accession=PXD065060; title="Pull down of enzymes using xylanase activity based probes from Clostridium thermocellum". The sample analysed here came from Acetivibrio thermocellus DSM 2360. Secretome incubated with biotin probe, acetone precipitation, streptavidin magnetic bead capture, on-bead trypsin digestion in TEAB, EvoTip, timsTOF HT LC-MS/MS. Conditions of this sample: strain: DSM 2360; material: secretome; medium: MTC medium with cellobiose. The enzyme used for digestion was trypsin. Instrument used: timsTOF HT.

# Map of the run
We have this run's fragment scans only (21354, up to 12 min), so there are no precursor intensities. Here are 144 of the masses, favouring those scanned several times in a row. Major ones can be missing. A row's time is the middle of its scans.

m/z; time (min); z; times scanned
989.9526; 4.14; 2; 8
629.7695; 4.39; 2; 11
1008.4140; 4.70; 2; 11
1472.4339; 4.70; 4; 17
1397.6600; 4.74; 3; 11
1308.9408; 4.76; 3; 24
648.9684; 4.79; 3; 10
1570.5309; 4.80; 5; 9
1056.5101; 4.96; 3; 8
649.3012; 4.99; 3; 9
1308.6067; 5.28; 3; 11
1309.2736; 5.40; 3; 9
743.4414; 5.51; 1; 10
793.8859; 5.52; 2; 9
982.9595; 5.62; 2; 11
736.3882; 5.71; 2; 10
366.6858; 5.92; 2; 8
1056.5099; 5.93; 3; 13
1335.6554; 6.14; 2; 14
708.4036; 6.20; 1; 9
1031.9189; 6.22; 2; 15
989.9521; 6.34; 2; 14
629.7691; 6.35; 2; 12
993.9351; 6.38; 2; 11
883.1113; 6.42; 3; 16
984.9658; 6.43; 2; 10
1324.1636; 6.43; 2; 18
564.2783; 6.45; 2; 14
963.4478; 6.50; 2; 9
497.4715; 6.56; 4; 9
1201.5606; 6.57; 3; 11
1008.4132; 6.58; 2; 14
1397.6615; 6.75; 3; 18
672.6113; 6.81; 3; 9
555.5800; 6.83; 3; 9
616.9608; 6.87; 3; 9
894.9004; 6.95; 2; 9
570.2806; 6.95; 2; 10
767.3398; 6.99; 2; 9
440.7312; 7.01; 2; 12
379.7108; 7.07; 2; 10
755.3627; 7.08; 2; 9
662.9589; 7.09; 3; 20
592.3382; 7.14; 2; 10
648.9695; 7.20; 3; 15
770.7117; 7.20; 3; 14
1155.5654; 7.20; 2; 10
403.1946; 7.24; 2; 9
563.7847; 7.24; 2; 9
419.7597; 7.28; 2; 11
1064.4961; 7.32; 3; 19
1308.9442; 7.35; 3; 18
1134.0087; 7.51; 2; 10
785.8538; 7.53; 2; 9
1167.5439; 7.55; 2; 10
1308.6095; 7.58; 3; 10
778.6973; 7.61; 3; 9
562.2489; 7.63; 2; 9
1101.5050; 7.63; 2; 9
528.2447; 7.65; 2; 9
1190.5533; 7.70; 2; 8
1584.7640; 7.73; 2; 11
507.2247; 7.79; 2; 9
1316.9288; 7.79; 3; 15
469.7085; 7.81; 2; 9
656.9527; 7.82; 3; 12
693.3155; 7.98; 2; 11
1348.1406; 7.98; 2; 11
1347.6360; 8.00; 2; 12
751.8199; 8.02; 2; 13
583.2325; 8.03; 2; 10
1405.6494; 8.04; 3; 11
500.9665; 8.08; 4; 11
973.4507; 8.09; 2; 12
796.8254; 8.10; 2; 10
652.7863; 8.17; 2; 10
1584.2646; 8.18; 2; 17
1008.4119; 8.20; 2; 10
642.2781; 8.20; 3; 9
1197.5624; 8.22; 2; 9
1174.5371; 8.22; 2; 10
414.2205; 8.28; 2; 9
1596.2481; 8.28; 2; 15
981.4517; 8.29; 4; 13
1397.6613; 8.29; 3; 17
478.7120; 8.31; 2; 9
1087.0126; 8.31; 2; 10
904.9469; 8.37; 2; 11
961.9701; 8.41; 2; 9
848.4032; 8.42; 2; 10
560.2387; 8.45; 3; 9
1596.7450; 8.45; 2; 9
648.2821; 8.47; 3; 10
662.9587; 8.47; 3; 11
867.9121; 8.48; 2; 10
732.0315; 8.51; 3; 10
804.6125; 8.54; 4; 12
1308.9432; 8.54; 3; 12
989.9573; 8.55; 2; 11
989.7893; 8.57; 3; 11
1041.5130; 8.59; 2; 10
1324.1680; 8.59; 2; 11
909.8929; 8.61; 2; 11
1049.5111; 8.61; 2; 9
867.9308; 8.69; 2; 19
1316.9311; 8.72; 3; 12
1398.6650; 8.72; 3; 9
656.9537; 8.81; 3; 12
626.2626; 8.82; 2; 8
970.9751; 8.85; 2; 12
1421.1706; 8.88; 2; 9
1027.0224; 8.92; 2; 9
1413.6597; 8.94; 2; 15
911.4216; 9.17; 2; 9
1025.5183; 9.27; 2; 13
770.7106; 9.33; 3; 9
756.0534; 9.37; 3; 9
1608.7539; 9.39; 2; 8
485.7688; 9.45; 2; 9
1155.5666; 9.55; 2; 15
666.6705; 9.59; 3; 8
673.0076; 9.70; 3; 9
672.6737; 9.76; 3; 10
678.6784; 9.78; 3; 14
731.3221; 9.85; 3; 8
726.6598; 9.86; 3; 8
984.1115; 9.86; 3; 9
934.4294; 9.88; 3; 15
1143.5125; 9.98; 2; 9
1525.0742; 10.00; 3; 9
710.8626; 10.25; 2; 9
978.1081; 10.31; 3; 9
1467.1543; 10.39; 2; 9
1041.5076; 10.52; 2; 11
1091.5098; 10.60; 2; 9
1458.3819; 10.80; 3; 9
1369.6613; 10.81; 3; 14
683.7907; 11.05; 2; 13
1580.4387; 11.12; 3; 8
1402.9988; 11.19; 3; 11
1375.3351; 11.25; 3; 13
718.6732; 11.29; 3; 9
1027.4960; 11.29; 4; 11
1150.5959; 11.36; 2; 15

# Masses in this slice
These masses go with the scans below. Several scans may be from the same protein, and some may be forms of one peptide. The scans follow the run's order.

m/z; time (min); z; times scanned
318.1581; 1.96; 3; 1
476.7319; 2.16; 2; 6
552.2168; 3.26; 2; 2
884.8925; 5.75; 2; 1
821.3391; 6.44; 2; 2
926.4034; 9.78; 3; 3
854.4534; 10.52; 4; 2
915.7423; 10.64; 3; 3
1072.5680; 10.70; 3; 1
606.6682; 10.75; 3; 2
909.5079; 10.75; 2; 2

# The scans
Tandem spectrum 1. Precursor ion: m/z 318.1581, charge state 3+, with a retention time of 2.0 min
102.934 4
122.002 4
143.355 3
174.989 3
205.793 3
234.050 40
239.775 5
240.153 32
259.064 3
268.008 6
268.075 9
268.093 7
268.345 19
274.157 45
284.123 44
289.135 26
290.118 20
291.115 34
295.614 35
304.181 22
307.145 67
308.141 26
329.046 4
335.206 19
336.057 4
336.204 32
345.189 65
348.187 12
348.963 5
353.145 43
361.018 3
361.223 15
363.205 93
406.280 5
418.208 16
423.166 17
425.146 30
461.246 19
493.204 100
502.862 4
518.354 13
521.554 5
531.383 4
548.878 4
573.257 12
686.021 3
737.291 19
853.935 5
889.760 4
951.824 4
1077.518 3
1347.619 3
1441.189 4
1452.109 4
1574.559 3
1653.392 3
ID: KYAPADC[Carbamidomethyl]K
Est. probability: 70%
Annotation: 493.204 y4, 363.205 b3, 307.145 y2, 345.189 b3-H2O, 274.157 b2-H2O, 284.123 internal PAD, 289.135 y2-H2O, 290.118 y2-NH3, 335.206 a3

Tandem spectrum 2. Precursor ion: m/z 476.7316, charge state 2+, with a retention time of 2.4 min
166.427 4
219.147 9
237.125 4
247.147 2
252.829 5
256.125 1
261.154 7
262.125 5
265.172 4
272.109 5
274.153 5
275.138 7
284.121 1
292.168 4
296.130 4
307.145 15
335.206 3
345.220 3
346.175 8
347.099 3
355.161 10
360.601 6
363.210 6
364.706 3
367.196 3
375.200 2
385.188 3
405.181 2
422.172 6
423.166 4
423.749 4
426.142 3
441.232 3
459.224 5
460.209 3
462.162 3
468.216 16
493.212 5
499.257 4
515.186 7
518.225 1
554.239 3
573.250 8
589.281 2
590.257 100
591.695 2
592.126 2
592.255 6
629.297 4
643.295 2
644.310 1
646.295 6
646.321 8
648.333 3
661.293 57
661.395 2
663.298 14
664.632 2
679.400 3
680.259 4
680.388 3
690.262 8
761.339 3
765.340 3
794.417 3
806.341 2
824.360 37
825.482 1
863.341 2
ID: KYAPADC[Carbamidomethyl]K
Est. probability: 99%
Annotation: 590.257 y5, 661.293 y6, 824.360 y7, 468.216 precursor-NH3(2+), 307.145 y2, 355.161 internal APAD, 346.175 b3-NH3, 646.321 b6, 275.138 b2-NH3, 363.210 b3, 422.172 y3, 274.153 b2-H2O, 493.212 y4, 629.297 b6-NH3, 292.168 b2, 335.206 a3, 643.295 y6-H2O, 806.341 b7

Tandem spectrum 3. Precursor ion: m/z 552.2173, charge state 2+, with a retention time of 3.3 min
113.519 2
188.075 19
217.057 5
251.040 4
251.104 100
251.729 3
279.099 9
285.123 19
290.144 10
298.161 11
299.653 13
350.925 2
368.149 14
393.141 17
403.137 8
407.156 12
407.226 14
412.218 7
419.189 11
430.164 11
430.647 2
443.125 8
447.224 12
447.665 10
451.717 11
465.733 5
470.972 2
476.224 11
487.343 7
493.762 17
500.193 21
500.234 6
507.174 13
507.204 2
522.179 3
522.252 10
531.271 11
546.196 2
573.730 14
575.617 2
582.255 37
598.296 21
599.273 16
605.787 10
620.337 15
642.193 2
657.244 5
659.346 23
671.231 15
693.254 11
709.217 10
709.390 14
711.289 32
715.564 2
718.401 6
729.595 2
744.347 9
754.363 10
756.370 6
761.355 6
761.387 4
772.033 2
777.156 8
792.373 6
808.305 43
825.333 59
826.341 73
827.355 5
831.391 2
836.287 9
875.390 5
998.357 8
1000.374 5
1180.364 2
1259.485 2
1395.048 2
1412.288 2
ID: DYNEYEDR
Est. probability: 95%
Annotation: 251.104 a2, 825.333 y6, 808.305 y6-NH3, 582.255 y4, 711.289 y5, 393.141 b3, 407.156 internal YNE, 419.189 y3, 290.144 y2, 279.099 b2, 522.179 b4

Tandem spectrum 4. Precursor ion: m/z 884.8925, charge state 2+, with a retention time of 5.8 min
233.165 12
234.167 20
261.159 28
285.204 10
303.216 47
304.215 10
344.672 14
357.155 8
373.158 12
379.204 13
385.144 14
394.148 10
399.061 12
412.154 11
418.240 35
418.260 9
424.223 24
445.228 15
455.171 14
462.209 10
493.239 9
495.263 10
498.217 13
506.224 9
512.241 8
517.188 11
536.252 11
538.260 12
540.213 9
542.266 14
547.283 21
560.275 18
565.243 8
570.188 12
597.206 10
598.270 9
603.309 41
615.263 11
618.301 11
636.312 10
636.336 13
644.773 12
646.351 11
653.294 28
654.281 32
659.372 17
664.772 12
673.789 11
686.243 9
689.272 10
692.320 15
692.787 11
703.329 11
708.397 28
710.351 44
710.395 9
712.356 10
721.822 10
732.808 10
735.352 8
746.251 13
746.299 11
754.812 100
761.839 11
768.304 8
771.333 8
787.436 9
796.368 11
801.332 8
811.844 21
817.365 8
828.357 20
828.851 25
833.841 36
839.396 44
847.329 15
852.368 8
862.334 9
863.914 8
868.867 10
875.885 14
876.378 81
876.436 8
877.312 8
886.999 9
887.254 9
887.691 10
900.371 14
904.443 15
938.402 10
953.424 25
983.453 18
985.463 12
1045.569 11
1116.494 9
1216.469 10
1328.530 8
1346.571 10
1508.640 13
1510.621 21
ID: LFYNDYNEYEDRK
Est. probability: 99%
Annotation: 754.812 y11(2+), 876.378 precursor-NH3(2+), 303.216 y2, 839.396 y6, 710.351 y5, 418.240 y3, 261.159 b2, 653.294 b5, 953.424 y7, 828.851 y12(2+) 13C, 424.223 b3, 547.283 y4, 811.844 b12(2+), 828.357 y12(2+), 875.885 precursor-H2O(2+), 1508.640 y11, 664.772 y10-NH3(2+), 538.260 b4, 233.165 a2, 746.299 y11-NH3(2+), 285.204 y2-H2O, 540.213 internal FYND, 1116.494 y8, 1328.530 y10-NH3

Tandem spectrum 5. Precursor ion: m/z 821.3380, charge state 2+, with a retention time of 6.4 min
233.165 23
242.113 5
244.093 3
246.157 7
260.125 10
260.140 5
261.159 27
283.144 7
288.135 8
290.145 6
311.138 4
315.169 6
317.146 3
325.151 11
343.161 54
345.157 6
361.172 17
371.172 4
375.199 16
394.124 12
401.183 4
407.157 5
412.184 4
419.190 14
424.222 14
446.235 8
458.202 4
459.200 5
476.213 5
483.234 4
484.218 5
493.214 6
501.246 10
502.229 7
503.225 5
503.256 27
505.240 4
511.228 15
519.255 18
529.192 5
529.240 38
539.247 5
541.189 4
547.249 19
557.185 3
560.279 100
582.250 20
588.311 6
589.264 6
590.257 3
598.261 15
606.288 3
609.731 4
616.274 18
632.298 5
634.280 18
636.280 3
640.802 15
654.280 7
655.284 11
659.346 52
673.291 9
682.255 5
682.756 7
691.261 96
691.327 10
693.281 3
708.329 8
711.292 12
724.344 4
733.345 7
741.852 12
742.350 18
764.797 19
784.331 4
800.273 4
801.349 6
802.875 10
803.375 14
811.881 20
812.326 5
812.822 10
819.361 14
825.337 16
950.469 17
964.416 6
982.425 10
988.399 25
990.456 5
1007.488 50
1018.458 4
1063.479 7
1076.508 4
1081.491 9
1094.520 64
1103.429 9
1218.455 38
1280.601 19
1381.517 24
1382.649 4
Against scan 4, the neutral mass is about 127.11 Da lighter. Shared peaks include that scan's b2 and b3. Shifted by that mass, divided by the ion's charge: scan 4's y11 to 1381.517 (y10 here), y11(2+) to 691.261 (y10(2+) here), y12(2+) to 764.797 (y11(2+) here).
ID: LFYN[Deamidated]DYNEYEDR
Est. probability: 99%
Annotation: 691.261 y10(2+), 1218.455 y9, 261.159 b2, 988.399 y7, 1381.517 y10, 233.165 a2, 582.250 y4, 764.797 y11(2+), 825.337 y6, 424.222 b3, 419.190 y3, 394.124 internal YN[Deamidated]D, 711.292 y5, 812.822 precursor-NH3(2+), 1103.429 y8, 654.280 b5, 682.756 y10-H2O(2+) 13C, 290.145 y2, 682.255 y10-H2O(2+), 812.326 precursor-H2O(2+), 407.157 internal YNE, 539.247 b4, 609.731 y9(2+), 541.189 internal FYN[Deamidated]D, 693.281 y5-H2O, 557.185 internal YN[Deamidated]DY

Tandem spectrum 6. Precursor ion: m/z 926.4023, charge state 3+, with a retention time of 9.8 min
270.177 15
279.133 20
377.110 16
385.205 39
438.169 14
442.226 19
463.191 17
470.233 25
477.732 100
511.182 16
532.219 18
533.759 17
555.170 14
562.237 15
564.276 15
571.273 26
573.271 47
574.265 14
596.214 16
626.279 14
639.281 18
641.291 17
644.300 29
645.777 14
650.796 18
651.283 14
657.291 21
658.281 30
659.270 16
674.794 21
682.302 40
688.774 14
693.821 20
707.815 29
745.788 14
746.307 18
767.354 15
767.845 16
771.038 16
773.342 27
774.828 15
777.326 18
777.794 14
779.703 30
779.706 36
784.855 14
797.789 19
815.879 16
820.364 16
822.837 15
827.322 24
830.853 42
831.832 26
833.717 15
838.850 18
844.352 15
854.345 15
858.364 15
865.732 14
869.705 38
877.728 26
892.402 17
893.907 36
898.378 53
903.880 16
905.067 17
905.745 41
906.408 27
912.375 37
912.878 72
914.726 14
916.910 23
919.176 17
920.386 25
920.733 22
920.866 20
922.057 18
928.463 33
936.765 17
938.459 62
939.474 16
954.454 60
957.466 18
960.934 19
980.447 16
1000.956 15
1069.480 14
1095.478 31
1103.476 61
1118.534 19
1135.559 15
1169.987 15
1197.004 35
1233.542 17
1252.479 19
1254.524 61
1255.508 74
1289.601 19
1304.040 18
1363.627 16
ID: GLVDGMGM[Oxidation]QSHWVMDYPSISM[Oxidation]FEK
Est. probability: 85%
Alternatives: GLVDGM[Oxidation]GMQSHWVMDYPSISM[Oxidation]FEK [5%]
Annotation, assuming the first: 477.732 y8(2+), 912.878 b16(2+) 13C, 1254.524 y21(2+), 954.454 y8, 573.271 b6, 830.853 b15(2+), 682.302 y11(2+), 385.205 b4, 869.705 y22(3+), 912.375 b16(2+), 1197.004 y20(2+), 1095.478 b20-H2O(2+), 658.281 b12(2+), 707.815 b13(2+), 773.342 b14(2+), 920.386 precursor-H2O(3+), 920.733 precursor-NH3(3+), 657.291 y5, 442.226 b5, 1304.040 y22(2+), 532.219 internal WVMD, 777.326 b8, 639.281 y5-H2O, 511.182 internal SM[Oxidation]FE, 903.880 b16-NH3(2+), 815.879 y13-H2O(2+), 270.177 b3, 1000.956 y16(2+)

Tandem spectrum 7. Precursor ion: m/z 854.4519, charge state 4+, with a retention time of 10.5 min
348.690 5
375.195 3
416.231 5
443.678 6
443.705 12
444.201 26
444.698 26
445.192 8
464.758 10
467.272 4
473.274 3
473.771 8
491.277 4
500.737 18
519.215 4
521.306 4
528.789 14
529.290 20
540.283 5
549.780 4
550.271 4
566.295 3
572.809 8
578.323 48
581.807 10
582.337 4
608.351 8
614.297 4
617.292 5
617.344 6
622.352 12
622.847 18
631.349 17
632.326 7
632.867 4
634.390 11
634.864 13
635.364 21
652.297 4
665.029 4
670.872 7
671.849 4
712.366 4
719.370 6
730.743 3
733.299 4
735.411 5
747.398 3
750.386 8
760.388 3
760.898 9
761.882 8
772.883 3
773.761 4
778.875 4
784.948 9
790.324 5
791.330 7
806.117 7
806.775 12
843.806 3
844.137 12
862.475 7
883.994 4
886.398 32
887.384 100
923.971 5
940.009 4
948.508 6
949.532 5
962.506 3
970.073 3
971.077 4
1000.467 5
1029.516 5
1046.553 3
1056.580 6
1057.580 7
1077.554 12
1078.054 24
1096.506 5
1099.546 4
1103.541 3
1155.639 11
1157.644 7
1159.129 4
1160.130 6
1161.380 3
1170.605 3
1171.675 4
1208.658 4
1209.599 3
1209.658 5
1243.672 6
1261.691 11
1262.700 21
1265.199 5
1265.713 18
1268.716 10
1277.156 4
ID: AKPAFYAIVNSVPPLPTEPPVQVIPGDVNGDGR
Est. probability: 90%
Annotation: 886.398 y9, 1078.054 y21(2+) 13C, 529.290 b10-H2O(2+), 622.847 b12-NH3(2+), 631.349 b12(2+), 622.352 b12-H2O(2+), 443.705 y9(2+), 1077.554 y21(2+), 1261.691 b12, 634.390 internal PPVQVI, 581.807 b11(2+), 784.948 b15(2+), 572.809 b11-H2O(2+), 862.475 b8, 1057.580 b10-H2O, 670.872 b13-H2O(2+), 1243.672 b12-H2O, 948.508 b18(2+), 617.292 y6, 1265.199 b24(2+), 923.971 y18(2+), 940.009 b18-NH3(2+), 1159.129 b22(2+), 1277.156 y25(2+), 1208.658 b23(2+), 521.306 internal PPVQV, 549.780 y11(2+), 883.994 b17(2+), 1170.605 y23(2+), 760.388 y15(2+), 375.195 b7(2+), 1209.599 y12-NH3

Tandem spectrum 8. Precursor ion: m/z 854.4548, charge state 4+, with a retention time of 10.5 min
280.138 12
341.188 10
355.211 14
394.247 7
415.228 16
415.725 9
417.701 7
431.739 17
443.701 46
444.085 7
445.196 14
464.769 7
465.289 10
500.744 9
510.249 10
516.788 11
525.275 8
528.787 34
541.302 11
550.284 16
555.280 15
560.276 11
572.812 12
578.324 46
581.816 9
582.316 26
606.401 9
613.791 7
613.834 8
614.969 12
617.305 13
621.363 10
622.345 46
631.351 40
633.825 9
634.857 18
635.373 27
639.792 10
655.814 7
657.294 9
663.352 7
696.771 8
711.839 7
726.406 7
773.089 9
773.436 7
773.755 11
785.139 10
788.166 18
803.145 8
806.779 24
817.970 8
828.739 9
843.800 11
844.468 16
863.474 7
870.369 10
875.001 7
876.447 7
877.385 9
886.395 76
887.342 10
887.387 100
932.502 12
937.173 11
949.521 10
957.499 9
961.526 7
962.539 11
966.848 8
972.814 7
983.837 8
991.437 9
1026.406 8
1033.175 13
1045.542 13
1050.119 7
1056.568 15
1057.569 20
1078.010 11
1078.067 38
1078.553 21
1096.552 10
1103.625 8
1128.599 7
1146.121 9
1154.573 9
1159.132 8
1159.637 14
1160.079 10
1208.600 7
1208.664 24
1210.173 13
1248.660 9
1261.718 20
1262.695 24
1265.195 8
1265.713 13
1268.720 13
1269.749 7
The same precursor as scan 7 and at about the same time. The peaks in common include that scan's b12, b12(2+), b22(2+), b23(2+), b24(2+), y6, y9 and y9(2+).
ID: AKPAFYAIVNSVPPLPTEPPVQVIPGDVNGDGR
Est. probability: 90%
Annotation: 886.395 y9, 622.345 b12-H2O(2+), 443.701 y9(2+), 631.351 b12(2+), 1208.664 b23(2+), 1057.569 b10-H2O, 1261.718 b12, 431.739 b8(2+), 844.468 b8-H2O, 1159.637 b22(2+) 13C, 617.305 y6, 572.812 b11-H2O(2+), 581.816 b11(2+), 1265.195 b24(2+), 1159.132 b22(2+), 663.352 y13(2+), 875.001 b17-H2O(2+), 1208.600 y12-H2O

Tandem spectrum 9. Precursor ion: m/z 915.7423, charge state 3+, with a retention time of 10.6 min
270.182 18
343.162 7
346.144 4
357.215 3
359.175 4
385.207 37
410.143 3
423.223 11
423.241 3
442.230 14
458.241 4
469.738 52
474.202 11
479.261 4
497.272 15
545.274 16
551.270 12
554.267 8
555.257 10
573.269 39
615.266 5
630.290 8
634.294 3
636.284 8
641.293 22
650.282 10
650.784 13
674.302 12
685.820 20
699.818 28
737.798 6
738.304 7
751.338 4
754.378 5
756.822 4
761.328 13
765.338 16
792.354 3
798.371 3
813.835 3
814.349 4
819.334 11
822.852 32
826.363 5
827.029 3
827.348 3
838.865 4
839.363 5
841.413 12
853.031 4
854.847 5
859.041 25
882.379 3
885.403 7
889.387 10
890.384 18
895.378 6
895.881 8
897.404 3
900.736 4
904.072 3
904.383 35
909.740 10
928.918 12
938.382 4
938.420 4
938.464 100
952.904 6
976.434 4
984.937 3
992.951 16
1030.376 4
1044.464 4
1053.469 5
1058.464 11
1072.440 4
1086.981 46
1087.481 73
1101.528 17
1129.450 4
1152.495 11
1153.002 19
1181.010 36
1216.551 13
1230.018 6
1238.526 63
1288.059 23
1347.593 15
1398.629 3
Against scan 6, the neutral mass is about 31.98 Da lighter. Shared peaks include that scan's b3, b4, b5 and b6. Moved by the same mass, divided by the ion's charge: scan 6's y20(2+) to 1181.010, y21(2+) to 1238.526, y22(2+) to 1288.059, y22(3+) to 859.041.
ID: GLVDGMGMQSHWVMDYPSISMFEK
Est. probability: 99%
Annotation: 938.464 y8, 1087.481 b20-H2O(2+), 1238.526 y21(2+), 469.738 y8(2+), 1086.981 y18(2+), 573.269 b6, 385.207 b4, 1181.010 y20(2+), 904.383 b16(2+), 822.852 b15(2+), 699.818 b13(2+), 859.041 y22(3+), 1288.059 y22(2+), 641.293 y5, 1153.002 b21-H2O(2+), 270.182 b3, 1101.528 y9, 765.338 b14(2+), 545.274 a6, 992.951 y16(2+), 1347.593 y11, 442.230 b5, 650.784 b12(2+) 13C, 761.328 b8, 1216.551 y10, 928.918 y15(2+), 841.413 y7, 674.302 y11(2+), 551.270 y9(2+), 1152.495 y19(2+), 1058.464 y17(2+), 423.223 y3, 650.282 b12(2+), 909.740 precursor-H2O(3+), 555.257 b6-H2O, 889.387 b9, 554.267 y4, 895.881 b16-H2O(2+) 13C, 630.290 b7, 885.403 y14(2+), 895.378 b16-H2O(2+), 952.904 b17(2+), 1230.018 y21-NH3(2+), 754.378 y6, 346.144 internal VMD, 756.822 b14-NH3(2+), 1044.464 b19-NH3(2+), 1398.629 b13, 357.215 a4

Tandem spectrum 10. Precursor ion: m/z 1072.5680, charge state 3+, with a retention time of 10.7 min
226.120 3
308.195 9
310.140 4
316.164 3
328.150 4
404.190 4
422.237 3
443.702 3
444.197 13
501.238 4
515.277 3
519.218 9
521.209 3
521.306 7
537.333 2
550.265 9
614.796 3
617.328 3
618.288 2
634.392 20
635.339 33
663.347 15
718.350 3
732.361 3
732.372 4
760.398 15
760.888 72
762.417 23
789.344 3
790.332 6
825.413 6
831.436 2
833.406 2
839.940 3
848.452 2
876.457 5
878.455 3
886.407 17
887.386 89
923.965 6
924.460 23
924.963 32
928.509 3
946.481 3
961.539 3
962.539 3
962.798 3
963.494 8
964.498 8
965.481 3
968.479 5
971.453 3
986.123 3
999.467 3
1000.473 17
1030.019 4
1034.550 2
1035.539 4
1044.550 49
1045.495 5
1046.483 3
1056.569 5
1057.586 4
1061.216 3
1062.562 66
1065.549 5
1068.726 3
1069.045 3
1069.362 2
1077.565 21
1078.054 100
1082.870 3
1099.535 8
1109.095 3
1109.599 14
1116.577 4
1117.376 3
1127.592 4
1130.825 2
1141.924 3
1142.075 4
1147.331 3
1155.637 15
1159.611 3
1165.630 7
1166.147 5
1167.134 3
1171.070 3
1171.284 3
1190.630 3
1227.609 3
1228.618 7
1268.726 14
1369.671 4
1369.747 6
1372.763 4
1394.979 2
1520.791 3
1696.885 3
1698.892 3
Compared with scan 7, the neutral mass is about 199.10 Da lighter. Recurring here: that scan's y9, y9(2+), y15(2+), y18(2+) and y21(2+).
ID: PAFYAIVNSVPPLPTEPPVQVIPGDVNGDGR
Est. probability: 90%
Annotation: 1062.562 b10, 1044.550 b10-H2O, 635.339 internal PPLPTE, 762.417 b7, 1077.565 y21(2+), 634.392 internal PPVQVI, 886.407 y9, 663.347 b6, 760.398 y15(2+), 550.265 b5, 308.195 internal PPL, 964.498 b9 13C, 963.494 b9, 521.306 internal PPVQV, 1369.747 b13, 923.965 y18(2+), 876.457 b8, 310.140 internal PTE-H2O, 328.150 internal PTE, 404.190 y4, 443.702 y9(2+), 1696.885 b16, 422.237 internal PPVQ, 1069.045 y21-NH3(2+), 316.164 b3, 946.481 b9-NH3, 1159.611 b11, 789.344 y8, 999.467 y10

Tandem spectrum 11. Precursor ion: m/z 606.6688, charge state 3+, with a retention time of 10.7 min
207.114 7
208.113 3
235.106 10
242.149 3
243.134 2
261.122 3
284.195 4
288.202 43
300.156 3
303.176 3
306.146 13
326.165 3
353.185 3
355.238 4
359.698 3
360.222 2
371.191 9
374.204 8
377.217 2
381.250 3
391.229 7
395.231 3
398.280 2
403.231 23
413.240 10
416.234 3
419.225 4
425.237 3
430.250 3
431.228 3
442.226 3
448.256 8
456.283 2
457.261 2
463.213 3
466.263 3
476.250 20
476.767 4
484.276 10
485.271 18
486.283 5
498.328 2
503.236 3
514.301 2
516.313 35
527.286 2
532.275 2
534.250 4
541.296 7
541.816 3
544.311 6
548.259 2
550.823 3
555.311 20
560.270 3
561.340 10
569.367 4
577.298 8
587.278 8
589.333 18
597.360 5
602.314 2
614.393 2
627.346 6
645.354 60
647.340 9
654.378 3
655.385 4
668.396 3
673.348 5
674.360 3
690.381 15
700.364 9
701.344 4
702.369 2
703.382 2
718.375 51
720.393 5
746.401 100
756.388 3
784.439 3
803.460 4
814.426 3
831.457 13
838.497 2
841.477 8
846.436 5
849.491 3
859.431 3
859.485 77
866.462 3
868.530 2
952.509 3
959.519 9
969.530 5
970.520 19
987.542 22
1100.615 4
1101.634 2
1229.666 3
ID: YAALGLEIQLTELDIR
Est. probability: 99%
Annotation: 746.401 y6, 859.485 y7, 645.354 y5, 718.375 b7, 288.202 y2, 516.313 y4, 403.231 y3, 987.542 y8, 476.250 b5, 970.520 y8-NH3, 589.333 b6, 485.271 y8-H2O(2+), 690.381 a7, 831.457 b8, 306.146 b3, 413.240 internal LGLE, 484.276 internal LEIQ, 561.340 a6, 235.106 b2, 700.364 b7-H2O, 959.519 b9, 371.191 internal EIQ, 841.477 y7-H2O, 448.256 a5, 207.114 a2, 627.346 y5-H2O, 969.530 y8-H2O, 284.195 internal LGL, 1100.615 y9, 803.460 a8, 419.225 b4, 242.149 internal IQ, 1229.666 y10, 550.823 y9(2+), 300.156 internal GLE, 430.250 y7(2+), 541.816 y9-H2O(2+), 243.134 internal LE, 456.283 internal IQLT, 457.261 internal LTEL

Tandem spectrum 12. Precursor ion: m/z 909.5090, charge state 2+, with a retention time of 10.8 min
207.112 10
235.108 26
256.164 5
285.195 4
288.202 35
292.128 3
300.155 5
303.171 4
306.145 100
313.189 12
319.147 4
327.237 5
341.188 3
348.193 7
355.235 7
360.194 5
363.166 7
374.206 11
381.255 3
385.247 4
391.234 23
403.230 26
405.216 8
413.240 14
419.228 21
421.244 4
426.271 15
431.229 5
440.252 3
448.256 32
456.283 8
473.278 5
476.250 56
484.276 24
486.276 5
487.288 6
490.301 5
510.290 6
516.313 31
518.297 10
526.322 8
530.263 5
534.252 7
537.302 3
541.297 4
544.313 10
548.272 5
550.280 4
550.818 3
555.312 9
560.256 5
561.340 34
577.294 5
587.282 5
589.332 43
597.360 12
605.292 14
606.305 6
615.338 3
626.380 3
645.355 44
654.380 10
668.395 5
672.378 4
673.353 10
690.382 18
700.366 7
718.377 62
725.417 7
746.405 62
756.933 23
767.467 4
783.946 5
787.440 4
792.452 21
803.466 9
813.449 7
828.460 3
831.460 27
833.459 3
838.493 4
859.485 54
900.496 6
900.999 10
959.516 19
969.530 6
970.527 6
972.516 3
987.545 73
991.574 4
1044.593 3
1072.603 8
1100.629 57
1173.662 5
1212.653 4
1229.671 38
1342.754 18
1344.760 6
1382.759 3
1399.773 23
The same neutral mass as scan 11, in a different charge state and at about the same time. Shared peaks include that scan's y4, y5, y6, y7, y8, y9, y9(2+) and y10.
ID: YAALGLEIQLTELDIR
Est. probability: 99%
Annotation: 306.145 b3, 987.545 y8, 718.377 b7, 746.405 y6, 1100.629 y9, 476.250 b5, 859.485 y7, 645.355 y5, 589.332 b6, 1229.671 y10, 288.202 y2, 561.340 a6, 448.256 a5, 516.313 y4, 831.460 b8, 403.230 y3, 235.108 b2, 484.276 internal LEIQ, 391.234 a4, 1399.773 y12, 756.933 y13(2+), 792.452 y14(2+), 419.228 b4, 959.516 b9, 690.382 a7, 1342.754 y11, 413.240 internal LGLE, 313.189 internal AALG, 900.999 precursor-H2O(2+) 13C, 207.112 a2, 803.466 a8, 456.283 internal IQLT, 1072.603 b10, 700.366 b7-H2O, 355.235 internal IQL, 813.449 b8-H2O, 970.527 y8-NH3, 969.530 y8-H2O, 900.496 precursor-H2O(2+), 256.164 internal AAL, 300.155 internal GLE, 783.946 y14-NH3(2+), 1212.653 y10-NH3, 615.338 y10(2+), 550.818 y9(2+), 1382.759 y12-NH3

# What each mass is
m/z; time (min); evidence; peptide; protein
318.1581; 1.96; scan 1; KYAPADC[Carbamidomethyl]K (uncertain); Beta-xylanase (A3DGI0), if the peptide is right
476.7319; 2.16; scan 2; KYAPADC[Carbamidomethyl]K; Beta-xylanase (A3DGI0)
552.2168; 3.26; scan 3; DYNEYEDR; Beta-xylanase (A3DGI0)
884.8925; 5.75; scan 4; LFYNDYNEYEDRK; Beta-xylanase (A3DGI0)
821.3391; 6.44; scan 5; LFYN[Deamidated]DYNEYEDR; Beta-xylanase (A3DGI0)
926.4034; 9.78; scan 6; GLVDGMGM[Oxidation]QSHWVMDYPSISM[Oxidation]FEK (site uncertain); Beta-xylanase (A3DGI0)
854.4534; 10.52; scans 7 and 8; AKPAFYAIVNSVPPLPTEPPVQVIPGDVNGDGR; Beta-xylanase (A3DGI0)
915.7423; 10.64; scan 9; GLVDGMGMQSHWVMDYPSISMFEK; Beta-xylanase (A3DGI0)
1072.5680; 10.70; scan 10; PAFYAIVNSVPPLPTEPPVQVIPGDVNGDGR; Beta-xylanase (A3DGI0)
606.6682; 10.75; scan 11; YAALGLEIQLTELDIR; Beta-xylanase (A3DGI0)
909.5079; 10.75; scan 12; YAALGLEIQLTELDIR; Beta-xylanase (A3DGI0)

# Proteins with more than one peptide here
- Scans 2, 3, 4, 5, 6, 7, 8, 9, 10, 11 and 12: 8 peptides of Beta-xylanase (Cthe_1838, A3DGI0). These scans cover residues 395-415, 430-453, 458-473 and 534-566 of its 619 residues. Scan 1 may belong here too.